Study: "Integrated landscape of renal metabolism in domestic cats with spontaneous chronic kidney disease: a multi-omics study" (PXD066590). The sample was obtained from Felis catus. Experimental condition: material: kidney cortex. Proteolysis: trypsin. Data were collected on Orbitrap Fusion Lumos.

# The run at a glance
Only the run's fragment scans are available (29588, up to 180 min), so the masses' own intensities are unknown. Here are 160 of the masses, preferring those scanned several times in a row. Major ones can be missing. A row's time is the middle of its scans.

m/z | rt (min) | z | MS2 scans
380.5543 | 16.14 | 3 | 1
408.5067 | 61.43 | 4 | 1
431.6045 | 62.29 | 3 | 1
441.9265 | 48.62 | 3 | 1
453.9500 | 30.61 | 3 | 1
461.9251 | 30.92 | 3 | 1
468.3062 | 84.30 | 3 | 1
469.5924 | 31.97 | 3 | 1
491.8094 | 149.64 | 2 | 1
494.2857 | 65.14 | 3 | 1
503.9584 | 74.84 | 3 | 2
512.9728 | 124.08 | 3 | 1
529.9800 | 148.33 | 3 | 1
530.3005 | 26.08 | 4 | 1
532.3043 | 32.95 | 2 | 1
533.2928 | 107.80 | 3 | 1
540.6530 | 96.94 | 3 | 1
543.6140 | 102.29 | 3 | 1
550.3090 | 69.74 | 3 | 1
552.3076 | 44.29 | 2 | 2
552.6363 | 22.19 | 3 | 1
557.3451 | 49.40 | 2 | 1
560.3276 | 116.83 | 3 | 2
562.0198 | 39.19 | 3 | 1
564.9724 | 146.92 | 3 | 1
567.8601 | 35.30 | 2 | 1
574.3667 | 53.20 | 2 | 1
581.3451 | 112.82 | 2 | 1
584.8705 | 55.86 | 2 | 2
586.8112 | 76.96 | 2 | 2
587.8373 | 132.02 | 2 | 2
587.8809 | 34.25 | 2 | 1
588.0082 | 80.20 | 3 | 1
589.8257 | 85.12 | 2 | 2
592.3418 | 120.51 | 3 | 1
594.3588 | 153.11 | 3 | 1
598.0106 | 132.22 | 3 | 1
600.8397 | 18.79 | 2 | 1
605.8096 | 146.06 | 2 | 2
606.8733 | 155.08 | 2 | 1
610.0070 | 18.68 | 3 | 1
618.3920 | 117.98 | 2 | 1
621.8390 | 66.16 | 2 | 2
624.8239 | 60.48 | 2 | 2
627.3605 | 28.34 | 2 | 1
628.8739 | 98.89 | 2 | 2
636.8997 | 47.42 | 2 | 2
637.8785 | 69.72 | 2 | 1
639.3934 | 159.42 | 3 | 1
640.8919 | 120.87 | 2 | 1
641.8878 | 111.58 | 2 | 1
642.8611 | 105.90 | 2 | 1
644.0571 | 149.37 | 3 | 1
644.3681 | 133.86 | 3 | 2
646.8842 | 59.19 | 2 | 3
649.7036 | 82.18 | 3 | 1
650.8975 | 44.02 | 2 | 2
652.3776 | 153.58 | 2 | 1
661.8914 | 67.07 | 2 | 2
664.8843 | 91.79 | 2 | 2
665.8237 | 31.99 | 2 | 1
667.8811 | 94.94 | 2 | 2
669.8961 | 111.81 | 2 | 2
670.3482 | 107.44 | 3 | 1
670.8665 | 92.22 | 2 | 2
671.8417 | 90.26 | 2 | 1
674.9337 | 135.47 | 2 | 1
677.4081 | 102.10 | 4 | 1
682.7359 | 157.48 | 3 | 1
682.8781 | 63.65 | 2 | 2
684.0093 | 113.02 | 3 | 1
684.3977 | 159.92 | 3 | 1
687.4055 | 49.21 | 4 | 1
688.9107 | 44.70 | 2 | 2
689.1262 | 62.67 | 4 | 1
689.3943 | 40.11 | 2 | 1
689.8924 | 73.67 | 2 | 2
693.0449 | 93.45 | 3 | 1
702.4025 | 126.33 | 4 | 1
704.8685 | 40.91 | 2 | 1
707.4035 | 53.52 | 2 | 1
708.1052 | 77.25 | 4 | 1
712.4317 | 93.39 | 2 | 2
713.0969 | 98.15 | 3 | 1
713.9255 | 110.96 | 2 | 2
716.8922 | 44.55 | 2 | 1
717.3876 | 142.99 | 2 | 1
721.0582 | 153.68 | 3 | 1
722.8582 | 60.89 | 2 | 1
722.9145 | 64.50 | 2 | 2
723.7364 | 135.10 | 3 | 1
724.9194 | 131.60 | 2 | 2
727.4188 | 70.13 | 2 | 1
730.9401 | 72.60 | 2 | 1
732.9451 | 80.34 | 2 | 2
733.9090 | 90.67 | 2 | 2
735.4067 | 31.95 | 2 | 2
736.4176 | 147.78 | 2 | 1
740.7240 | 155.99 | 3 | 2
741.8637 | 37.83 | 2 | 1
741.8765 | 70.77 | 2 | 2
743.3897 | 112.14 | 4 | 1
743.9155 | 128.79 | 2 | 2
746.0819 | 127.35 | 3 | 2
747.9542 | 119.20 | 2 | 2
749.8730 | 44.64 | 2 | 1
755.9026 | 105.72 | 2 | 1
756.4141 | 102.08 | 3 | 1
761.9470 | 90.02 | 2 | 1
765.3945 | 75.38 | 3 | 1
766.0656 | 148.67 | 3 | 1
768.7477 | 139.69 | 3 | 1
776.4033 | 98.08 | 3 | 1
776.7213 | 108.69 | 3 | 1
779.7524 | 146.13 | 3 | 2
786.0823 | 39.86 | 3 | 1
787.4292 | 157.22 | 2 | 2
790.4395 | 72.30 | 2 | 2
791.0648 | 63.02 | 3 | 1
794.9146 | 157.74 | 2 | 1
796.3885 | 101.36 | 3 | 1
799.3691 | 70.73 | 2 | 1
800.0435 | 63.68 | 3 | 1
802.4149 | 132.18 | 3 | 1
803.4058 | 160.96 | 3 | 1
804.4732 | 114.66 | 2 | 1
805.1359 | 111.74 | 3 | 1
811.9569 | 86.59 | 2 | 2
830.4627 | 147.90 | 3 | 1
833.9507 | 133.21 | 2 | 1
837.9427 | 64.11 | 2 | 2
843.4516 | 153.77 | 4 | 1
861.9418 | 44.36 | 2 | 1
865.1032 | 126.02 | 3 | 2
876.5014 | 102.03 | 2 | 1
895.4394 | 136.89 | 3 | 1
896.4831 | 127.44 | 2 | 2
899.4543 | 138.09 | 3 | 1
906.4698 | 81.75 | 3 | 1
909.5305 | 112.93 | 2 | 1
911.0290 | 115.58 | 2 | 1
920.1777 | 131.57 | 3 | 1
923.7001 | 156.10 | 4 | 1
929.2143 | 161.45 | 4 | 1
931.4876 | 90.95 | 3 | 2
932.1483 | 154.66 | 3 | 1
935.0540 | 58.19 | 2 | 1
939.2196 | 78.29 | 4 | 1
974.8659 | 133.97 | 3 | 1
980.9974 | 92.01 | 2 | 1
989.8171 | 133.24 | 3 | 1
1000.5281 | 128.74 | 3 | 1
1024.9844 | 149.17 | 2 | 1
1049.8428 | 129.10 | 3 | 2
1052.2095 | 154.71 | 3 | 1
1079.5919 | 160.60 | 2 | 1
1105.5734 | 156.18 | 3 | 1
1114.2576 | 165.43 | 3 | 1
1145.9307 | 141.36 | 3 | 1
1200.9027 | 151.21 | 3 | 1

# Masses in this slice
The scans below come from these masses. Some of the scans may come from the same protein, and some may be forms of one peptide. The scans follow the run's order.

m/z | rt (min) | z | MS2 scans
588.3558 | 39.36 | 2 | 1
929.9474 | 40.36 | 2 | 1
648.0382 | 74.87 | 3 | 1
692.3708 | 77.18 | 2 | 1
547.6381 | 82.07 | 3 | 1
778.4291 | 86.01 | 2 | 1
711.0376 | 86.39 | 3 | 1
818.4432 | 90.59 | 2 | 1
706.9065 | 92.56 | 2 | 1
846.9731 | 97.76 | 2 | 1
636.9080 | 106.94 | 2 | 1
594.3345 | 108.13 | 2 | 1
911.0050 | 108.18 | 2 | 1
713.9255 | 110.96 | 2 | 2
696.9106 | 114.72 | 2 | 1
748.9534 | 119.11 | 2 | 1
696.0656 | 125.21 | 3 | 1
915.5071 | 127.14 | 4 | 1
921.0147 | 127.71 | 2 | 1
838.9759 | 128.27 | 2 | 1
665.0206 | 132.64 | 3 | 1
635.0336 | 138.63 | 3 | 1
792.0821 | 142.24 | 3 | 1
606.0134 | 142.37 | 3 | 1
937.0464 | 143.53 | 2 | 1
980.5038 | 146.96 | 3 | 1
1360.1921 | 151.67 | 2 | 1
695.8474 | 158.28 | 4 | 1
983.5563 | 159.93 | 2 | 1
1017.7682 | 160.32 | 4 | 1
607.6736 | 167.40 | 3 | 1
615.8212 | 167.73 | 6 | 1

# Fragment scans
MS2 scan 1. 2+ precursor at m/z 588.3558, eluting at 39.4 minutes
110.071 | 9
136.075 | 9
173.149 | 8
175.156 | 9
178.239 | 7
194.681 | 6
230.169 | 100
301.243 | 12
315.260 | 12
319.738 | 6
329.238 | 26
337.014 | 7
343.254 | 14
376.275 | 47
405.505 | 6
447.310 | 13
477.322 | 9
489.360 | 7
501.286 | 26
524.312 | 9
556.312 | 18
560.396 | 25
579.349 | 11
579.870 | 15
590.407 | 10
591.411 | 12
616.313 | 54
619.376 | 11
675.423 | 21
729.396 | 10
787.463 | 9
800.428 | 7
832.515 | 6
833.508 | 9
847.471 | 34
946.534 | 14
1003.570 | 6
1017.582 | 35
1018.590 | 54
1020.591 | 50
Peptide call: (tmt)-VGDDIAK(tmt)
Conf.: 99%
Other candidates: none in contention
Annotation: y1 376.275, y2 447.310, y3 560.396, y4 675.423, y6 847.471, b1 329.238, b3 501.286, b4 616.313, b5 729.396, b6 800.428, a1 301.243, precursor-H2O²⁺ 579.349, tag ion 230.169

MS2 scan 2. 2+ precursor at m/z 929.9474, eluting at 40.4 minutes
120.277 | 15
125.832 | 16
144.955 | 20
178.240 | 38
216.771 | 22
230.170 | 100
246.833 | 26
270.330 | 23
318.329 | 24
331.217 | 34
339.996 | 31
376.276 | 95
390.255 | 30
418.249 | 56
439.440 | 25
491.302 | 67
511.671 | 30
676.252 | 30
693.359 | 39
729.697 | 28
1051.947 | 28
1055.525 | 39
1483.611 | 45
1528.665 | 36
Peptide call: (tmt)-TSPC(cam)ETNFSDDK(tmt)
Conf.: 99%
Other candidates: none in contention
Annotation: y1 376.276, y2 491.302, y4 693.359, y7 1055.525, y11 1528.665, b1 331.217, b2 418.249, b11 1483.611, a2 390.255, tag ion 230.170

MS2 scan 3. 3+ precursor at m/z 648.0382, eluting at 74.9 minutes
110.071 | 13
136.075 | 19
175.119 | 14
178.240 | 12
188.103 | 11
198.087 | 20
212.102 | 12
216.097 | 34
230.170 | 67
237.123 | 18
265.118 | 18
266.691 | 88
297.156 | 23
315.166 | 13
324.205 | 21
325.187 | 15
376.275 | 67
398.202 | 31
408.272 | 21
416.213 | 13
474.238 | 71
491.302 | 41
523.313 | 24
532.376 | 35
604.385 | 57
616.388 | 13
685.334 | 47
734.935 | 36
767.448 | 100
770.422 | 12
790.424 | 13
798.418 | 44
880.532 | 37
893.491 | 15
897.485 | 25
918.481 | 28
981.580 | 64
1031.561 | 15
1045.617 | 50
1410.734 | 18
Peptide call: (tmt)-EDPNLVPSITDK(tmt)R
Conf.: 99%
Other candidates: none in contention
Annotation: y1 175.119, y2 532.376, y2²⁺ 266.691, y3²⁺ 324.205, y7 1045.617, y7²⁺ 523.313, y11²⁺ 734.935, b2 474.238, b4 685.334, b5 798.418, b6 897.485, b11 1410.734, a5 770.422, internal PNL 325.187, tag ion 230.170

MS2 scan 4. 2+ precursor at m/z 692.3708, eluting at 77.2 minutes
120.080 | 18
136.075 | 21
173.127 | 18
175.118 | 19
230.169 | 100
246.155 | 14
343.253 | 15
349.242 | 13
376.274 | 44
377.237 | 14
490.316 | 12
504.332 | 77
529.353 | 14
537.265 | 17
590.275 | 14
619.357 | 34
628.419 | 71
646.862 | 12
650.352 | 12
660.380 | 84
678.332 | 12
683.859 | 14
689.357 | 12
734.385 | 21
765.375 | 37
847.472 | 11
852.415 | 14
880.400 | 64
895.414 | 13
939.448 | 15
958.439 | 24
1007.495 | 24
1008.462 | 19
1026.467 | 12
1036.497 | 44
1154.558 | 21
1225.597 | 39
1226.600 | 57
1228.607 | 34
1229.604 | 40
Peptide call: no peptide assigned

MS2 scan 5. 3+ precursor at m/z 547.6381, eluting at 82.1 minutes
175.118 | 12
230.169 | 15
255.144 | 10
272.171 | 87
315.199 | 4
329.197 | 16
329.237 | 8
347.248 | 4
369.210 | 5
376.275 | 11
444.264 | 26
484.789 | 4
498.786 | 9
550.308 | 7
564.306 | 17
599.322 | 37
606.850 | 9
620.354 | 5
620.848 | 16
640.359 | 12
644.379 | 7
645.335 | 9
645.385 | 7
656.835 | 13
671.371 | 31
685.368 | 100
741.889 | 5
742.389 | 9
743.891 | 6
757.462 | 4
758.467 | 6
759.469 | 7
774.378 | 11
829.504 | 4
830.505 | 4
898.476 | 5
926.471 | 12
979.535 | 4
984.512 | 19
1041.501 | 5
Peptide call: unidentified

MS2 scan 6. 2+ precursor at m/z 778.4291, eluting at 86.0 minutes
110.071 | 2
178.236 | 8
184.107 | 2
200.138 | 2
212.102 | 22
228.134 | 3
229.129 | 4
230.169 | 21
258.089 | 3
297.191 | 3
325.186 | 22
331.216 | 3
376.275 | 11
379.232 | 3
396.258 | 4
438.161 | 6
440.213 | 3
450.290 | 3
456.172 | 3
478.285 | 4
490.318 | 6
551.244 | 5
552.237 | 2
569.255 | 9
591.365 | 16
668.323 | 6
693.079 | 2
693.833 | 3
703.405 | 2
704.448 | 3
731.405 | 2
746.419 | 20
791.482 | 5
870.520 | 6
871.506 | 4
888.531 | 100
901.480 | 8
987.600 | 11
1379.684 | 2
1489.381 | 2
Peptide call: EDPNLVPSITNK(tmt)
Conf.: 99%
Other candidates: none in contention
Annotation: y1 376.275, y2 490.318, y3 591.365, y4 704.448, y5 791.482, y6 888.531, y7 987.600, b4 456.172, b5 569.255, b6 668.323, y6-H2O 870.520, y6-NH3 871.506, b4-H2O 438.161, b5-H2O 551.244, internal PN-CO 184.107, internal NL-CO 200.138, internal PN 212.102, internal NL 228.134, internal PNL 325.186, internal DPNL 440.213, tag ion 230.169

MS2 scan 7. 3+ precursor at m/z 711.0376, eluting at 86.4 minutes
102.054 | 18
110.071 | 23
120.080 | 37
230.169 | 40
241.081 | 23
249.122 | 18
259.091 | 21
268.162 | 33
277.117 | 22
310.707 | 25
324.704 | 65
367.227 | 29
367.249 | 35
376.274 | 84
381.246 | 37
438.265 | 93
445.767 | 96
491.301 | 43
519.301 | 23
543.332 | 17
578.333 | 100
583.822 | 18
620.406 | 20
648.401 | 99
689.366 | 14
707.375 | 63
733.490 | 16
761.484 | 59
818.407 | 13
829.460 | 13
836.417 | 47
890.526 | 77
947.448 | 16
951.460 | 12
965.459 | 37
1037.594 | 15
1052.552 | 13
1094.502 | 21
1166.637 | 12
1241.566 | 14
Peptide call: (tmt)-HAPLIEFEEEESDK(tmt)
Conf.: 99%
Other candidates: none in contention
Annotation: y1 376.274, y2 491.301, y3 578.333, y4 707.375, y5 836.417, y6 965.459, y7 1094.502, y8 1241.566, b1 367.227, b2 438.265, b3²⁺ 268.162, b4 648.401, b4²⁺ 324.704, b5 761.484, b5²⁺ 381.246, b6 890.526, b6²⁺ 445.767, b7 1037.594, b7²⁺ 519.301, b8 1166.637, b8²⁺ 583.822, y4-H2O 689.366, y5-H2O 818.407, y6-H2O 947.448, a4 620.406, a5 733.490, internal EE-H2O 241.081, internal EF-CO 249.122, internal EE 259.091, internal EF 277.117, immonium E 102.054, immonium H 110.071, immonium F 120.080, tag ion 230.169

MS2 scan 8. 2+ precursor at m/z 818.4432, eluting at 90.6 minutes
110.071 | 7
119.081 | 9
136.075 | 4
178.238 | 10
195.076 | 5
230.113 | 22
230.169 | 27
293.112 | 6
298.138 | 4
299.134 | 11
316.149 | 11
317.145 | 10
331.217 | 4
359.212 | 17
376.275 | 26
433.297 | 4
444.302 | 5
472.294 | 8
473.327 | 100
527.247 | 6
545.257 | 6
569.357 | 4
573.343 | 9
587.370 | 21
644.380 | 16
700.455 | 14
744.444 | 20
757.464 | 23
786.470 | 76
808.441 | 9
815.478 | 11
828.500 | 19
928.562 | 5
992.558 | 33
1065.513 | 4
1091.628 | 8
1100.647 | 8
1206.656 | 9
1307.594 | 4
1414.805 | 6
Peptide call: TQSLDVYELNPK(tmt)
Conf.: 99%
Other candidates: none in contention
Annotation: y1 376.275, y2 473.327, y3 587.370, y4 700.455, y6 992.558, y7 1091.628, y8 1206.656, b2 230.113, b3 317.145, b5 545.257, y3-H2O 569.357, b3-H2O 299.134, b5-H2O 527.247, internal YE 293.112, internal SLD-H2O 298.138, internal SLD 316.149, immonium Y 136.075, tag ion 230.169

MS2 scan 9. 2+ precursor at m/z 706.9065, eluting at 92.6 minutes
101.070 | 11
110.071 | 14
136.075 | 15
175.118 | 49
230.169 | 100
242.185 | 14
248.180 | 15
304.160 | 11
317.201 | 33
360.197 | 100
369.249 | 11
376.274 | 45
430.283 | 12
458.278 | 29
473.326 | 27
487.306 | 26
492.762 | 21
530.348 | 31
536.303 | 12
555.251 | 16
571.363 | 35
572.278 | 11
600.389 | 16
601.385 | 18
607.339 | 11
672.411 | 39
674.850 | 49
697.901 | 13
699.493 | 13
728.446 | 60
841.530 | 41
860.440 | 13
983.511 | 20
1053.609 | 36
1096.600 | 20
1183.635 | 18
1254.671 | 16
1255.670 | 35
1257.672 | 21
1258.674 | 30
Peptide call: (tmt)-SLGLQLPDGQR
Conf.: 99%
Other candidates: none in contention
Annotation: y1 175.118, y3 360.197, y5 572.278, y10 1096.600, b1 317.201, b2 430.283, b3 487.306, b4 600.389, b5 728.446, b6 841.530, b8 1053.609, y5-NH3 555.251, precursor-H2O²⁺ 697.901, immonium Q 101.070, tag ion 230.169

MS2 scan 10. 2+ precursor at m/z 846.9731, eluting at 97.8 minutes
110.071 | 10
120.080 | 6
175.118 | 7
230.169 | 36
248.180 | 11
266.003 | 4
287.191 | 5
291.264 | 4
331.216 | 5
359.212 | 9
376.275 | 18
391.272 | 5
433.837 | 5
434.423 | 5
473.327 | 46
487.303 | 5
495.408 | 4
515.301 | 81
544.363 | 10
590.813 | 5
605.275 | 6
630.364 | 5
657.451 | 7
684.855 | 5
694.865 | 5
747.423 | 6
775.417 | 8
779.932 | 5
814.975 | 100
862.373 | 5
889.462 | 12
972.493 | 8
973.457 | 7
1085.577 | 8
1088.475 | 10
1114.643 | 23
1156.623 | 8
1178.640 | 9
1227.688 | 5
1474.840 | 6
Peptide call: (tmt)-GLDPYNM(ox)LAPK(tmt)
Conf.: 99%
Other candidates: none in contention
Annotation: y1 376.275, y2 473.327, y3 544.363, y4 657.451, y8 1178.640, b1 287.191, b3 515.301, b5 775.417, b6 889.462, y8-CH4SO 1114.643, b7-CH4SO 972.493, b8-CH4SO 1085.577, b9-CH4SO 1156.623, a3 487.303, a5 747.423, precursor-CH4SO²⁺ 814.975, tag ion 230.169

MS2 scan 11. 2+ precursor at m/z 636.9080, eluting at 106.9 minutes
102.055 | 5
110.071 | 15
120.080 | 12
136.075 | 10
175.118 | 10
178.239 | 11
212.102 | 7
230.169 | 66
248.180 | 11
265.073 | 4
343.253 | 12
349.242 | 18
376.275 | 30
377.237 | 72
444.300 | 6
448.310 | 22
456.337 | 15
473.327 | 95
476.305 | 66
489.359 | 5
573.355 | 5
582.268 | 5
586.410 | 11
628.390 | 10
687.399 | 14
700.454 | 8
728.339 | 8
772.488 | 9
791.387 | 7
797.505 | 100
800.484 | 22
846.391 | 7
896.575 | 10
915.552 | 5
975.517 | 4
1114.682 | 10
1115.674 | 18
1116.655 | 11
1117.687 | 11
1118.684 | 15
Peptide call: (tmt)-FVPNLPK(tmt)
Conf.: 99%
Other candidates: none in contention
Annotation: y1 376.275, y2 473.327, y3 586.410, y4 700.454, y5 797.505, y6 896.575, b1 377.237, b2 476.305, b3 573.355, b4 687.399, b5 800.484, a1 349.242, a2 448.310, a5 772.488, precursor-NH3²⁺ 628.390, internal PN 212.102, immonium F 120.080, tag ion 230.169

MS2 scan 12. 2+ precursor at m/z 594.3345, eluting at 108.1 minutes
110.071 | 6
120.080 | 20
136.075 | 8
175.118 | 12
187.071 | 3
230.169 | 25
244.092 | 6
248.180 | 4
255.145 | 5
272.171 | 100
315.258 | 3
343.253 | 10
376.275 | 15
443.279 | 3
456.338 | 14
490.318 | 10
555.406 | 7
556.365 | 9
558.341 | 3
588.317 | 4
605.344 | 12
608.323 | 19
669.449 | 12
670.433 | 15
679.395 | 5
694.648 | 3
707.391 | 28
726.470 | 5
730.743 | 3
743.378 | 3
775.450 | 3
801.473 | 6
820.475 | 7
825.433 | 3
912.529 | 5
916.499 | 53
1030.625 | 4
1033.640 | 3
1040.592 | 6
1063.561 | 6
Peptide call: (tmt)-LLVDMDPR
Conf.: 95%
Other candidates: none in contention
Annotation: y1 175.118, y2 272.171, b1 343.253, b2 456.338, b3 555.406, b4 670.433, b5 801.473, b6 916.499, y2-NH3 255.145, a1 315.258, tag ion 230.169

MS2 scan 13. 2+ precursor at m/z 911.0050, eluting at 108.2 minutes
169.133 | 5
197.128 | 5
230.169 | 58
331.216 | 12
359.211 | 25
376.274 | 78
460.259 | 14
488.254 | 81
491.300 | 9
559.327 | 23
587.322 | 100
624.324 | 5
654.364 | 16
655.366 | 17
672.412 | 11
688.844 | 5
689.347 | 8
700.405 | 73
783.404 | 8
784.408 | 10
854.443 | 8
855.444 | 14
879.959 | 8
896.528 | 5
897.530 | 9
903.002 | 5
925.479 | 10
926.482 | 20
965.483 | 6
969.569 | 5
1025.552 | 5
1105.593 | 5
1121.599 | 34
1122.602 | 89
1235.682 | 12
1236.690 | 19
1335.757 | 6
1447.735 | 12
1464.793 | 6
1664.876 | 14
Peptide call: (tmt)-EEVIPVAAEYDK(tmt)
Conf.: 99%
Other candidates: none in contention
Annotation: y1 376.274, y2 491.300, y3 654.364, y4 783.404, y5 854.443, y6 925.479, y8 1121.599, b1 359.211, b2 488.254, b3 587.322, b4 700.405, b6 896.528, a1 331.216, a2 460.259, a3 559.327, a4 672.412, internal PV-CO 169.133, internal PV 197.128, tag ion 230.169

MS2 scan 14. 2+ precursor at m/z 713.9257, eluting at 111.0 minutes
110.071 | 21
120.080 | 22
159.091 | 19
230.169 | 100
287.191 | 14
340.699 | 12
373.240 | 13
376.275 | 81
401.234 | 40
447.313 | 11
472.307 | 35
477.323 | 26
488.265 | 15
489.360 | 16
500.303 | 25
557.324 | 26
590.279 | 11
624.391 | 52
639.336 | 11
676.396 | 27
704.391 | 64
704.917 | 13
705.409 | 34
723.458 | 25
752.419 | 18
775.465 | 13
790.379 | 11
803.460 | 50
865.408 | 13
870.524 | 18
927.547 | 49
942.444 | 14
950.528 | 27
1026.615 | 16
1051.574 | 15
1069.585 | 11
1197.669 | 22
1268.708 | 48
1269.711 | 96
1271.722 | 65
Peptide call: (tmt)-GNVGFVFTK(tmt)
Conf.: 99%
Other candidates: none in contention
Annotation: y1 376.275, y2 477.323, y3 624.391, y4 723.458, y5 870.524, y6 927.547, y7 1026.615, b1 287.191, b2 401.234, b3 500.303, b4 557.324, b5 704.391, b6 803.460, b7 950.528, b8 1051.574, a2 373.240, a3 472.307, a5 676.396, a6 775.465, precursor-H2O²⁺ 704.917, precursor-NH3²⁺ 705.409, immonium F 120.080, tag ion 230.169

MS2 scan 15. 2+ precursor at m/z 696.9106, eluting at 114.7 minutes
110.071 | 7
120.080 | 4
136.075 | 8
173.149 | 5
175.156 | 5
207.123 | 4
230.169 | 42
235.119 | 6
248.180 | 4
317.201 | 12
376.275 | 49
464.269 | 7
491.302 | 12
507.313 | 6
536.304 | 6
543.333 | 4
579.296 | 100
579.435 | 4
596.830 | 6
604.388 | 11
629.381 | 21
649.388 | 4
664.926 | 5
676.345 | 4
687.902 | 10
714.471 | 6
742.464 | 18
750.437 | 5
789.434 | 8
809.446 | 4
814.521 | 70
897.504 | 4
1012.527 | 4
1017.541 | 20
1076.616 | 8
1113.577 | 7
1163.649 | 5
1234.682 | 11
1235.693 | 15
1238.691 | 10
Peptide call: (tmt)-SFDPILDK(tmt)
Conf.: 99%
Other candidates: none in contention
Annotation: y1 376.275, y2 491.302, y3 604.388, y5 814.521, y7 1076.616, b1 317.201, b2 464.269, b3 579.296, b4 676.345, b5 789.434, b7 1017.541, precursor-H2O²⁺ 687.902, immonium F 120.080, tag ion 230.169
Probably co-isolated: (tmt)-ALTNLPHTDFTLC(cam)K(tmt), 3+, precursor 697.05. Ions: y2 536.304, b4 629.381, y3 649.388, b5 742.464, y4 750.437, y5 897.504, y6 1012.527, y7 1113.577

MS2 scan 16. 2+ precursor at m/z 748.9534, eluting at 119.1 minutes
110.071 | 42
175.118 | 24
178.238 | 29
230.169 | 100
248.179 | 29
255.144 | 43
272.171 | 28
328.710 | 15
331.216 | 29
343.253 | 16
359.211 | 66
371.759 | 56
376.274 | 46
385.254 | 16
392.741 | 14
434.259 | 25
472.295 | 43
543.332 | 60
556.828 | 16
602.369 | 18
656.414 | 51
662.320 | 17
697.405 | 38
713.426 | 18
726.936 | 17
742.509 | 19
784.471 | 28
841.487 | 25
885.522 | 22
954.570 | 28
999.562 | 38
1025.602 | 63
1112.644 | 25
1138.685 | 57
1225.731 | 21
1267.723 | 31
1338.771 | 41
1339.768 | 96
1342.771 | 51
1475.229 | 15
Peptide call: (tmt)-EIAIQTNLLPR
Conf.: 99%
Other candidates: none in contention
Annotation: y1 175.118, y2 272.171, y3 385.254, y6 713.426, y7 841.487, y8 954.570, y9 1025.602, y10 1138.685, b1 359.211, b2 472.295, b3 543.332, b4 656.414, b5 784.471, b6 885.522, b7 999.562, b8 1112.644, b9 1225.731, y2-NH3 255.144, a1 331.216, tag ion 230.169

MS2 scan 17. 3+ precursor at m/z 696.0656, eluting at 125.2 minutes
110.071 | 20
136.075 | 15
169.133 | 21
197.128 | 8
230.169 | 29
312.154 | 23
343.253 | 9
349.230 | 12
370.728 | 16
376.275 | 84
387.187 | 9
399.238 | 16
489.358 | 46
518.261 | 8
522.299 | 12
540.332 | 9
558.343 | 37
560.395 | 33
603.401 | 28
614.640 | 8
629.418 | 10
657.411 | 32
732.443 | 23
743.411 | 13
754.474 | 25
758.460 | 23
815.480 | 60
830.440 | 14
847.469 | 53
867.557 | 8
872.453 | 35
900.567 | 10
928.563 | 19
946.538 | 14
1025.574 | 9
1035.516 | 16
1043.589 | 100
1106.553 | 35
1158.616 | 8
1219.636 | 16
Peptide call: (tmt)-LGASVTGIDPVDENIK(tmt)
Conf.: 99%
Other candidates: none in contention
Annotation: y1 376.275, y2 489.358, y3 603.401, y4 732.443, y5 847.469, y6 946.538, y7²⁺ 522.299, y8 1158.616, b1 343.253, b4 558.343, b5 657.411, b6 758.460, b7 815.480, b8 928.563, b9 1043.589, y5-NH3 830.440, b4-H2O 540.332, b9-H2O 1025.574, a5 629.418, a8 900.567, internal PV-CO 169.133, internal PV 197.128, internal DPV 312.154, internal TGID 387.187, tag ion 230.169

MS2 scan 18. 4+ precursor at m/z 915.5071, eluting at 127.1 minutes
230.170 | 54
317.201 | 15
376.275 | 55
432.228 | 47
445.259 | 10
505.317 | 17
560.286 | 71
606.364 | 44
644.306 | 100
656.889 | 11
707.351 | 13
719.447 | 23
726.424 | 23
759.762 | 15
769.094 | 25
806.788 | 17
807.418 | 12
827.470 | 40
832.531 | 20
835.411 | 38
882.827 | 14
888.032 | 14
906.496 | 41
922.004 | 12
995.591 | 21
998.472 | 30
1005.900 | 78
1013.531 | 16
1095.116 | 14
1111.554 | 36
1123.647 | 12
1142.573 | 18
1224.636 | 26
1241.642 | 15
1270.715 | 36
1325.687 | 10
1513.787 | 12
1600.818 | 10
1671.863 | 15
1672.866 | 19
Peptide call: (tmt)-SDPDPK(tmt)TPAGK(tmt)AFTGFIVEADTPGVQIGR
Conf.: 90%
Other candidates: none in contention
Annotation: y7 726.424, y8 827.470, y10 1013.531, y11 1142.573, y12 1241.642, y25³⁺ 1005.900, b1 317.201, b2 432.228, b4 644.306, b16³⁺ 769.094, b17³⁺ 806.788, b19³⁺ 882.827, b20³⁺ 906.496, tag ion 230.170

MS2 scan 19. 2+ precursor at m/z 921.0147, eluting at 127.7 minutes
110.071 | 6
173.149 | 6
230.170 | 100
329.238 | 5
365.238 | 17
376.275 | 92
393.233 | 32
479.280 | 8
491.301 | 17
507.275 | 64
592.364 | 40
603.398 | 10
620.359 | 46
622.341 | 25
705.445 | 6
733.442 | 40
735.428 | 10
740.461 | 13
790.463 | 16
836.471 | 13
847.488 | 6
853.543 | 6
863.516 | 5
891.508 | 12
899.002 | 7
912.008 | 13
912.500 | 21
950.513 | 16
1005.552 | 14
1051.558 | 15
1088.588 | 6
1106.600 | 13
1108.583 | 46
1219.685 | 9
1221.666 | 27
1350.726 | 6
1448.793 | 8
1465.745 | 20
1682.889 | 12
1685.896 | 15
Peptide call: (tmt)-YNILGTNTIMDK(tmt)
Conf.: 99%
Other candidates: none in contention
Annotation: y1 376.275, y2 491.301, y3 622.341, y4 735.428, y5 836.471, y6 950.513, y7 1051.558, y8 1108.583, y9 1221.666, y11 1448.793, b1 393.233, b2 507.275, b3 620.359, b4 733.442, b5 790.463, b6 891.508, b7 1005.552, b8 1106.600, b9 1219.685, b10 1350.726, b11 1465.745, b8-H2O 1088.588, a1 365.238, a2 479.280, a3 592.364, a4 705.445, a6 863.516, precursor-H2O²⁺ 912.008, precursor-NH3²⁺ 912.500, tag ion 230.170

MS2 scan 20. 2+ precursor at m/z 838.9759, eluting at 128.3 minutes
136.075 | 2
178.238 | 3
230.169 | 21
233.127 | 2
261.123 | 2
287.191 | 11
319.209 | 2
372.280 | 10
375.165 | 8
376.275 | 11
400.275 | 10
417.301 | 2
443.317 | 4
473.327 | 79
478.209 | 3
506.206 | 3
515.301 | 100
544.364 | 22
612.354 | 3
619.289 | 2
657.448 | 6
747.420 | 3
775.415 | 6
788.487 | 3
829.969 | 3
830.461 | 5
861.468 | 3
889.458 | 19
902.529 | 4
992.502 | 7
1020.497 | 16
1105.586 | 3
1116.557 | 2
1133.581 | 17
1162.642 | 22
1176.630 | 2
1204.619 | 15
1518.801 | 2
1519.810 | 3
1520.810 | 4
Relative to scan 10, the neutral mass is about 15.99 Da lighter. Recurring here: scan 10's b1, b3, b5, b6, y1, y2, y3 and y4. Shifted by that mass: that scan's y8 to 1162.642.
Peptide call: (tmt)-GLDPYNMLAPK(tmt)
Conf.: 99%
Other candidates: none in contention
Annotation: y1 376.275, y2 473.327, y3 544.364, y4 657.448, y5 788.487, y6 902.529, y8 1162.642, b1 287.191, b2 400.275, b3 515.301, b4 612.354, b5 775.415, b6 889.458, b7 1020.497, b8 1133.581, b9 1204.619, b8-NH3 1116.557, a2 372.280, a5 747.420, a6 861.468, a7 992.502, a8 1105.586, a9 1176.630, precursor-H2O²⁺ 829.969, precursor-NH3²⁺ 830.461, internal PY-CO 233.127, internal PY 261.123, internal PYN 375.165, internal PYNM 506.206, internal PYNML 619.289, immonium Y 136.075, tag ion 230.169

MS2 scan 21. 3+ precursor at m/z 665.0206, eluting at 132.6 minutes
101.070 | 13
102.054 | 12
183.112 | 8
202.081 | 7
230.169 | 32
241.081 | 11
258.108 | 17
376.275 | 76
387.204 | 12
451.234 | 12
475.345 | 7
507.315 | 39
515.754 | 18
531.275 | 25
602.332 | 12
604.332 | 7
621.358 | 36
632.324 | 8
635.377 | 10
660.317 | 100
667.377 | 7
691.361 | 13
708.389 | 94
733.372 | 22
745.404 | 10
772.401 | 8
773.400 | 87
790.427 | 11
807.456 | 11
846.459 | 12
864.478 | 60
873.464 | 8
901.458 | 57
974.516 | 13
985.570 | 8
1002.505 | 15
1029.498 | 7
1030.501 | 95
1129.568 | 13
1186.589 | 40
Peptide call: (tmt)-WDELQEVGVSNMK(tmt)
Conf.: 99%
Other candidates: none in contention
Annotation: y1 376.275, y2 507.315, y3 621.358, y4 708.389, y5 807.456, y6 864.478, b2 531.275, b3 660.317, b4 773.400, b5 901.458, b6 1030.501, b7 1129.568, b8 1186.589, y3-NH3 604.332, y4-NH3 691.361, y5-NH3 790.427, a3 632.324, a4 745.404, a5 873.464, a6 1002.505, internal SN 202.081, internal QE 258.108, immonium Q 101.070, immonium E 102.054, tag ion 230.169

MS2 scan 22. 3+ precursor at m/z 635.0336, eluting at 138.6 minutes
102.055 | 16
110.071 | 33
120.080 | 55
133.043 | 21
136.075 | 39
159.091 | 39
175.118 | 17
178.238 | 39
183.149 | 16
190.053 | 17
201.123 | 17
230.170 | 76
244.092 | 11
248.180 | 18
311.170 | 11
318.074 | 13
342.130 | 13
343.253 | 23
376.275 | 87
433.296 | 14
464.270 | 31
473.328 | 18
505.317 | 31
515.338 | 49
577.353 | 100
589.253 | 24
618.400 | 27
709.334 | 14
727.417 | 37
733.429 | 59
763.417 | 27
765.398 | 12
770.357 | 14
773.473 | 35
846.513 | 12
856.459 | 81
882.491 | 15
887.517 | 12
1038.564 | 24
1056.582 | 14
Peptide call: (tmt)-VSVPDEISIDLEK(tmt) isolated at M+1
Conf.: 99%
Other candidates: none in contention
Annotation: y1 376.275, y2 505.317, y3 618.400, y4 733.429, y5 846.513, b3 515.338, b5 727.417, b6 856.459, b8 1056.582, b8-H2O 1038.564, internal PDE 342.130, immonium E 102.055, tag ion 230.170

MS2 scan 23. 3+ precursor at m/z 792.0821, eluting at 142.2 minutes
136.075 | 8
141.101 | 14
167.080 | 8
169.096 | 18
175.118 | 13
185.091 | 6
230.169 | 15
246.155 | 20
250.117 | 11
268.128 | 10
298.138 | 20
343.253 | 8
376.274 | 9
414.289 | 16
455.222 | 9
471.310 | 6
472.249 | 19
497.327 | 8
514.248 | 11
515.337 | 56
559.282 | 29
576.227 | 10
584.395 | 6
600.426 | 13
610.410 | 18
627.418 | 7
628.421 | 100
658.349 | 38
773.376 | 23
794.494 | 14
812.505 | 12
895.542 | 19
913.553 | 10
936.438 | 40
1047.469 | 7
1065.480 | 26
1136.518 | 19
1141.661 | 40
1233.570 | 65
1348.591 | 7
Peptide call: (tmt)-LATLPSTLDPAEYDVSPEAR
Conf.: 99%
Other candidates: none in contention
Annotation: y1 175.118, y2 246.155, y4 472.249, y5 559.282, y6 658.349, y7 773.376, y8 936.438, y9 1065.480, y10 1136.518, y11 1233.570, y12 1348.591, b1 343.253, b2 414.289, b3 515.337, b4 628.421, b6 812.505, b7 913.553, b9 1141.661, y4-NH3 455.222, y9-H2O 1047.469, b3-H2O 497.327, b4-H2O 610.410, b6-H2O 794.494, b7-H2O 895.542, a4 600.426, internal PA-CO 141.101, internal PS-H2O 167.080, internal PA 169.096, internal PS 185.091, internal PAE 298.138, internal PSTLD 514.248, internal PAEYD 576.227, immonium Y 136.075, tag ion 230.169

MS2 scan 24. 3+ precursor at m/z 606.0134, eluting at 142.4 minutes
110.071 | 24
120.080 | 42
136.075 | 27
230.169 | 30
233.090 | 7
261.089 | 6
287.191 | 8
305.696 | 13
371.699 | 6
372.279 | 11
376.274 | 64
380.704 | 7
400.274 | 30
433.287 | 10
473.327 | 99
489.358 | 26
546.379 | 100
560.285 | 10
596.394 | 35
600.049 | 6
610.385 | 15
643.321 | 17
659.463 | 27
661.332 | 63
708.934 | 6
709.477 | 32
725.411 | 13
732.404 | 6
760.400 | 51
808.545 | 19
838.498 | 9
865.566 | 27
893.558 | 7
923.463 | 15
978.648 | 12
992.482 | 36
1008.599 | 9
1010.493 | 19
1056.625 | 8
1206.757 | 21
Peptide call: (tmt)-ESNTVYSFLGLK(tmt)
Conf.: 99%
Other candidates: none in contention
Annotation: y1 376.274, y2 489.358, y3 546.379, y4 659.463, y6 893.558, y7 1056.625, b3 560.285, b4 661.332, b5 760.400, b6 923.463, b7 1010.493, b4-H2O 643.321, b7-H2O 992.482, a5 732.404, immonium F 120.080, immonium Y 136.075, tag ion 230.169
Probably co-isolated: (tmt)-GIPVLVGLLDHPK(tmt), 3+, precursor 606.05. Ions: b2 400.274, y2 473.327, b4 596.394, y3 610.385, b5 709.477, y4 725.411, b6 808.545, y5 838.498, b7 865.566, b8 978.648, y7 1008.599, b10 1206.757

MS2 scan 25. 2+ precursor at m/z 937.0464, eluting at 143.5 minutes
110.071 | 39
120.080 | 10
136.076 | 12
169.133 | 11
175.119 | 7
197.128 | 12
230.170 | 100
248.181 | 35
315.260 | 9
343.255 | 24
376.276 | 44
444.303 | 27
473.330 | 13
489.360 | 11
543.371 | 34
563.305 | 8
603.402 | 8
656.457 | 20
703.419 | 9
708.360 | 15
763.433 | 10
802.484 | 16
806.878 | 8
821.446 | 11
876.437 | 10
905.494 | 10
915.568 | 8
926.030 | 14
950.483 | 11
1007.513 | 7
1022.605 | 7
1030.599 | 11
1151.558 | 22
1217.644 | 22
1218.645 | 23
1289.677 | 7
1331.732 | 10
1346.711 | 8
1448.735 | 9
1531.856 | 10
Peptide call: (tmt)-LTVLPDELC(cam)NLK(tmt)
Conf.: 99%
Other candidates: none in contention
Annotation: y1 376.276, y2 489.360, y3 603.402, y4 763.433, y8 1217.644, b1 343.255, b2 444.303, b3 543.371, b4 656.457, a1 315.260, tag ion 230.170, y8 iso1 1218.645

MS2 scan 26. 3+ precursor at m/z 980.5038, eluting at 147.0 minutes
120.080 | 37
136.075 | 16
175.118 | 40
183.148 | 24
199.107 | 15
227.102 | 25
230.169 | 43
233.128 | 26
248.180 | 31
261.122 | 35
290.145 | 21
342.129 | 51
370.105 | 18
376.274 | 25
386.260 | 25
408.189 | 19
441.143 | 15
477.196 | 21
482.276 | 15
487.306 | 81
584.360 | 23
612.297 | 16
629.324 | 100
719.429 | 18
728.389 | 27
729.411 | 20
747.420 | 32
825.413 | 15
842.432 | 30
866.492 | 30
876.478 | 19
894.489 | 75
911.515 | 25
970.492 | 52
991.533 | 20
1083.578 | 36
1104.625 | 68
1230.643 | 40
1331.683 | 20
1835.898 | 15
Peptide call: EK(tmt)PYFPIPEDYTFIQNVPLEDR
Conf.: 99%
Other candidates: none in contention
Annotation: y1 175.118, y2 290.145, y5 629.324, y6 728.389, y7 842.432, y8 970.492, y9 1083.578, y10 1230.643, y11 1331.683, b2 487.306, b3 584.360, b4 747.420, b5 894.489, b6 991.533, b7 1104.625, y5-NH3 612.297, y7-NH3 825.413, b4-H2O 729.411, b5-H2O 876.478, a4 719.429, a5 866.492, internal PE-CO 199.107, internal PE 227.102, internal PY-CO 233.128, internal PY 261.122, internal PED 342.129, internal PYF 408.189, immonium F 120.080, immonium Y 136.075, tag ion 230.169

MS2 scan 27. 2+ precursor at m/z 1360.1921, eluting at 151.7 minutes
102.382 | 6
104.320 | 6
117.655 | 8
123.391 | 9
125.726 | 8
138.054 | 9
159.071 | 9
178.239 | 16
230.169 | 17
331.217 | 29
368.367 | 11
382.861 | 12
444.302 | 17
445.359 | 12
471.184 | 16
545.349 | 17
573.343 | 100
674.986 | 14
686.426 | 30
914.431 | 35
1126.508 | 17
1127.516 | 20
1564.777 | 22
Peptide call: (tmt)-TLEIPGNSDPNIIPDGDFSSFVR
Conf.: 90%
Other candidates: none in contention
Annotation: y8 914.431, y10 1126.508, b1 331.217, b2 444.302, b3 573.343, b4 686.426, a3 545.349, internal PGNSD 471.184, tag ion 230.169, y10 iso1 1127.516

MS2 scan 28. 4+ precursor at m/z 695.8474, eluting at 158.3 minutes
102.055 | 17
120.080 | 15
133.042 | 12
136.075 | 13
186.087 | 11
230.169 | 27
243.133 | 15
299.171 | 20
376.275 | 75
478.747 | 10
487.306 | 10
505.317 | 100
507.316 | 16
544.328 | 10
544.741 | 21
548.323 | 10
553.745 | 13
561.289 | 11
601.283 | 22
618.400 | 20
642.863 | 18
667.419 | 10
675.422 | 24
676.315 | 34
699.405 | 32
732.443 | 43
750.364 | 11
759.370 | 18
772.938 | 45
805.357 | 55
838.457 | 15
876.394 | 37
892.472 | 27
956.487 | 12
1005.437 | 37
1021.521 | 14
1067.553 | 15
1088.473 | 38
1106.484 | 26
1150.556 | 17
Peptide call: (tmt)-MAEDEAETIANLIEEC(cam)GGLEK(tmt)
Conf.: 99%
Other candidates: none in contention
Annotation: y1 376.275, y2 505.317, y3 618.400, y4 675.422, y5 732.443, y6 892.472, y7 1021.521, y8 1150.556, b3 561.289, b4 676.315, b5 805.357, b6 876.394, b7 1005.437, b8 1106.484, y2-H2O 487.306, b8-H2O 1088.473, internal AN 186.087, internal IE 243.133, internal IAN 299.171, immonium E 102.055, immonium C(cam) 133.042, tag ion 230.169

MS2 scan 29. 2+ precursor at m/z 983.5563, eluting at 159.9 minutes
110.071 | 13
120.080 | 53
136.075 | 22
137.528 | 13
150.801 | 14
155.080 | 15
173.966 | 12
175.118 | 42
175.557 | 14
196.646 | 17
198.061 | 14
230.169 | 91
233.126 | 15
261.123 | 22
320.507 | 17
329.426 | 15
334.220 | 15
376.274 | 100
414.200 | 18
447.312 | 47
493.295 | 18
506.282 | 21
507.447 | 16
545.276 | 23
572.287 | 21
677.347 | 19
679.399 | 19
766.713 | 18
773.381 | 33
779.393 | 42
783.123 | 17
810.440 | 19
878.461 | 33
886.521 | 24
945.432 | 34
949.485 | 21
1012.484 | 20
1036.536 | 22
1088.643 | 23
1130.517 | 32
Peptide call: (tmt)-FEC(cam)LVASAEQLLK(tmt)
Conf.: 99%
Other candidates: none in contention
Annotation: y1 376.274, y8 1088.643, b2 506.282, b4 779.393, b5 878.461, b6 949.485, b7 1036.536, immonium F 120.080, tag ion 230.169

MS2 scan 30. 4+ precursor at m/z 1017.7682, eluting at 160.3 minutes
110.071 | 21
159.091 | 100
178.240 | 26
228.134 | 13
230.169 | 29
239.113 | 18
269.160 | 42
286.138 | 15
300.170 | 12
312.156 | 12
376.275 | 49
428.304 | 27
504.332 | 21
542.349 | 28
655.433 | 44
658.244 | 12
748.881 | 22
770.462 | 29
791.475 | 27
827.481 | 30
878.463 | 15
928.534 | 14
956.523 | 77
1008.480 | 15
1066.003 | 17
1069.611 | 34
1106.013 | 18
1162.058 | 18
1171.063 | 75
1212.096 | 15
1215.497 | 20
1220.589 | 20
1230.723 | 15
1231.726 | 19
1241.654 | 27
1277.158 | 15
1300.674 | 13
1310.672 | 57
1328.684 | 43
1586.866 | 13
Peptide call: (tmt)-VVNLN(deam)GELGDSWIVPLDNLTK(tmt)DDLDEEEDTHL isolated at M+1
Conf.: 90%
Other candidates: none in contention
Annotation: y2 269.160, y10 1215.497, y15²⁺ 1008.480, y16²⁺ 1066.003, y18²⁺ 1171.063, y19²⁺ 1220.589, b2 428.304, b3 542.349, b4 655.433, b5 770.462, b6 827.481, b7 956.523, b8 1069.611, b10 1241.654, b11 1328.684, y18-H2O²⁺ 1162.058, y19-NH3²⁺ 1212.096, b11-H2O 1310.672, a7 928.534, internal NL 228.134, internal TH 239.113, internal LN(deam)G 286.138, internal WI 300.170, immonium H 110.071, immonium W 159.091, tag ion 230.169

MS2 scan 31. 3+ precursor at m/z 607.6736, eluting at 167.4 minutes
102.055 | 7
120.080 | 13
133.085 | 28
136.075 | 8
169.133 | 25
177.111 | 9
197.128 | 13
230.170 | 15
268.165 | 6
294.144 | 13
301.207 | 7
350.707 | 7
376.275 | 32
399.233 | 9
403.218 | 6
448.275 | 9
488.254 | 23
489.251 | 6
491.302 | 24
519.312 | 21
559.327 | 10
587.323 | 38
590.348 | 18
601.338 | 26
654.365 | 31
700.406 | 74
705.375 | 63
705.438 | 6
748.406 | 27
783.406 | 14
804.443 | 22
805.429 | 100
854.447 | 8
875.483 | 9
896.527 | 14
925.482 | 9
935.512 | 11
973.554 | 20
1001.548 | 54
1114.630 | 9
The same neutral mass as scan 13, at another charge, but 59 min later. Recurring here: scan 13's b4, b6, y1, y2, y3, y4, y5 and y6.
Peptide call: (tmt)-EEVIPVAAEYDK(tmt)
Conf.: 99%
Other candidates: none in contention
Annotation: y1 376.275, y2 491.302, y3 654.365, y4 783.406, y5 854.447, y6 925.482, b2 488.254, b3 587.323, b4 700.406, b6 896.527, a3 559.327, internal PVA 268.165, immonium E 102.055, immonium Y 136.075, tag ion 230.170

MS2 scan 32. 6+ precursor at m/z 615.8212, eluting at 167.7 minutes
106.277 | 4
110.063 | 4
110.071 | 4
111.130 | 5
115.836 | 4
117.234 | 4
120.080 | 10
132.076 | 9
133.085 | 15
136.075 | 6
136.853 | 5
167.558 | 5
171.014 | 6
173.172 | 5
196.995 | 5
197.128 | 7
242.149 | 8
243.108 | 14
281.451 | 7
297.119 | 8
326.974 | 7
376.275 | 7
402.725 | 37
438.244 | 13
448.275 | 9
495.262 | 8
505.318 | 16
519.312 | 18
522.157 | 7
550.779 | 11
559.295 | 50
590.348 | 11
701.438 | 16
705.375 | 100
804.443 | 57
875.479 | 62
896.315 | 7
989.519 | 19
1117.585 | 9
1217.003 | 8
Peptide call: (tmt)-AFAADVANQLATDAVQIFGGSGFNTEYPVEK(tmt) isolated at M+1
Conf.: 90%
Other candidates: none in contention
Annotation: y1 376.275, y2 505.318, y4 701.438, b2 448.275, b3 519.312, b4 590.348, b5 705.375, b6 804.443, b7 875.479, b8 989.519, b9 1117.585, internal PV 197.128, internal QL 242.149, internal NQ 243.108, immonium F 120.080, immonium Y 136.075

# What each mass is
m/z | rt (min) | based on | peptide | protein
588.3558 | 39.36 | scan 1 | (tmt)-VGDDIAK(tmt) | Large ribosomal subunit protein uL11 (A0ABI7XD17)
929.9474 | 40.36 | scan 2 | (tmt)-TSPC(cam)ETNFSDDK(tmt) | PODXL
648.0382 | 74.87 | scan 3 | (tmt)-EDPNLVPSITDK(tmt)R | COX5B (or a close relative)
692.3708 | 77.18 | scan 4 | no label | -
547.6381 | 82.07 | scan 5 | no label | -
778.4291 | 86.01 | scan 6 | EDPNLVPSITNK(tmt) | COX5B
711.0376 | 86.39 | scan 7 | (tmt)-HAPLIEFEEEESDK(tmt) | MCCC1
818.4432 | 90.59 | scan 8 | TQSLDVYELNPK(tmt) | ASAH1
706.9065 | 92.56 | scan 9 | (tmt)-SLGLQLPDGQR | PFAS
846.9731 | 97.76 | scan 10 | (tmt)-GLDPYNM(ox)LAPK(tmt) | COX5B
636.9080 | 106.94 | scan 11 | (tmt)-FVPNLPK(tmt) | P3H1
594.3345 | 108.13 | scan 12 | (tmt)-LLVDMDPR | ENOSF1
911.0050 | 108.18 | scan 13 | (tmt)-EEVIPVAAEYDK(tmt) | ALDH1A3
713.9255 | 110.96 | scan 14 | (tmt)-GNVGFVFTK(tmt) | RPLP0
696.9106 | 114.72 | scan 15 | (tmt)-SFDPILDK(tmt) | COQ3
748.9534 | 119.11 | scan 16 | (tmt)-EIAIQTNLLPR | PODXL
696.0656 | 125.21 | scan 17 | (tmt)-LGASVTGIDPVDENIK(tmt) | COQ3
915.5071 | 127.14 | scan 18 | (tmt)-SDPDPK(tmt)TPAGK(tmt)AFTGFIVEADTPGVQIGR | ALDH1A3
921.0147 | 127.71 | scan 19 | (tmt)-YNILGTNTIMDK(tmt) | HNRNPU
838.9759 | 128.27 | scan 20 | (tmt)-GLDPYNMLAPK(tmt) | COX5B
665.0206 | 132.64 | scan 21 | (tmt)-WDELQEVGVSNMK(tmt) | PODXL
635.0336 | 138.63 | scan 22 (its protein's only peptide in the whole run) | (tmt)-VSVPDEISIDLEK(tmt) isolated at M+1 | ARHGEF12 (rests on one peptide)
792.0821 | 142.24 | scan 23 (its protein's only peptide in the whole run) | (tmt)-LATLPSTLDPAEYDVSPEAR | NDUFB4 (rests on one peptide)
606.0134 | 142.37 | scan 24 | (tmt)-ESNTVYSFLGLK(tmt) | SH3BGRL2
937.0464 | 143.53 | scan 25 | (tmt)-LTVLPDELC(cam)NLK(tmt) | LRRC57
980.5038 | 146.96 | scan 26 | EK(tmt)PYFPIPEDYTFIQNVPLEDR | HNRNPU
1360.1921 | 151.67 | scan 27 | (tmt)-TLEIPGNSDPNIIPDGDFSSFVR | C4a anaphylatoxin (A0ABI7YU38)
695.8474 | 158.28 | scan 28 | (tmt)-MAEDEAETIANLIEEC(cam)GGLEK(tmt) | KPNA4
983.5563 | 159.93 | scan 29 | (tmt)-FEC(cam)LVASAEQLLK(tmt) | P3H1
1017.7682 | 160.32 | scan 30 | (tmt)-VVNLN(deam)GELGDSWIVPLDNLTK(tmt)DDLDEEEDTHL isolated at M+1 | PODXL
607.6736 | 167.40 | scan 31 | (tmt)-EEVIPVAAEYDK(tmt) | ALDH1A3
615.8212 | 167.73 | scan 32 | (tmt)-AFAADVANQLATDAVQIFGGSGFNTEYPVEK(tmt) isolated at M+1 | ALDH1A3

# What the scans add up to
- Scans 2, 16, 21 and 30: 4 peptides of Podocalyxin (PODXL, A0ABI7WQR9). These scans cover residues 384-395, 432-442, 452-464 and 547-578 of its 578 residues.
- Scans 3, 6, 10 and 20: 3 peptides of Cytochrome c oxidase subunit 5B, mitochondrial (COX5B, A0ABI7XDT4). These scans cover residues 58-68 and 75-87 of its 129 residues. 1 of the peptides could also come from a close relative.
- Scans 11 and 29: 2 peptides of Dipeptidyl aminopeptidase III (P3H1, A0ABI8ASH2). These scans cover residues 216-222 and 445-457 of its 839 residues.
- Scans 13, 18, 31 and 32: 3 peptides of Medium-chain specific acyl-CoA dehydrogenase, mitochondrial (ALDH1A3, A0ABI7Y1A1). These scans cover residues 118-129, 267-295 and 419-449 of its 481 residues.
- Scans 15 and 17: 2 peptides of Ubiquinone biosynthesis O-methyltransferase, mitochondrial (COQ3, A0ABI7WVA4). These scans cover residues 109-124 and 131-138 of its 311 residues.
- Scans 19 and 26: 2 peptides of Uncharacterized protein (HNRNPU, A0ABI7WLZ7). These scans cover residues 444-465 and 506-517 of its 814 residues.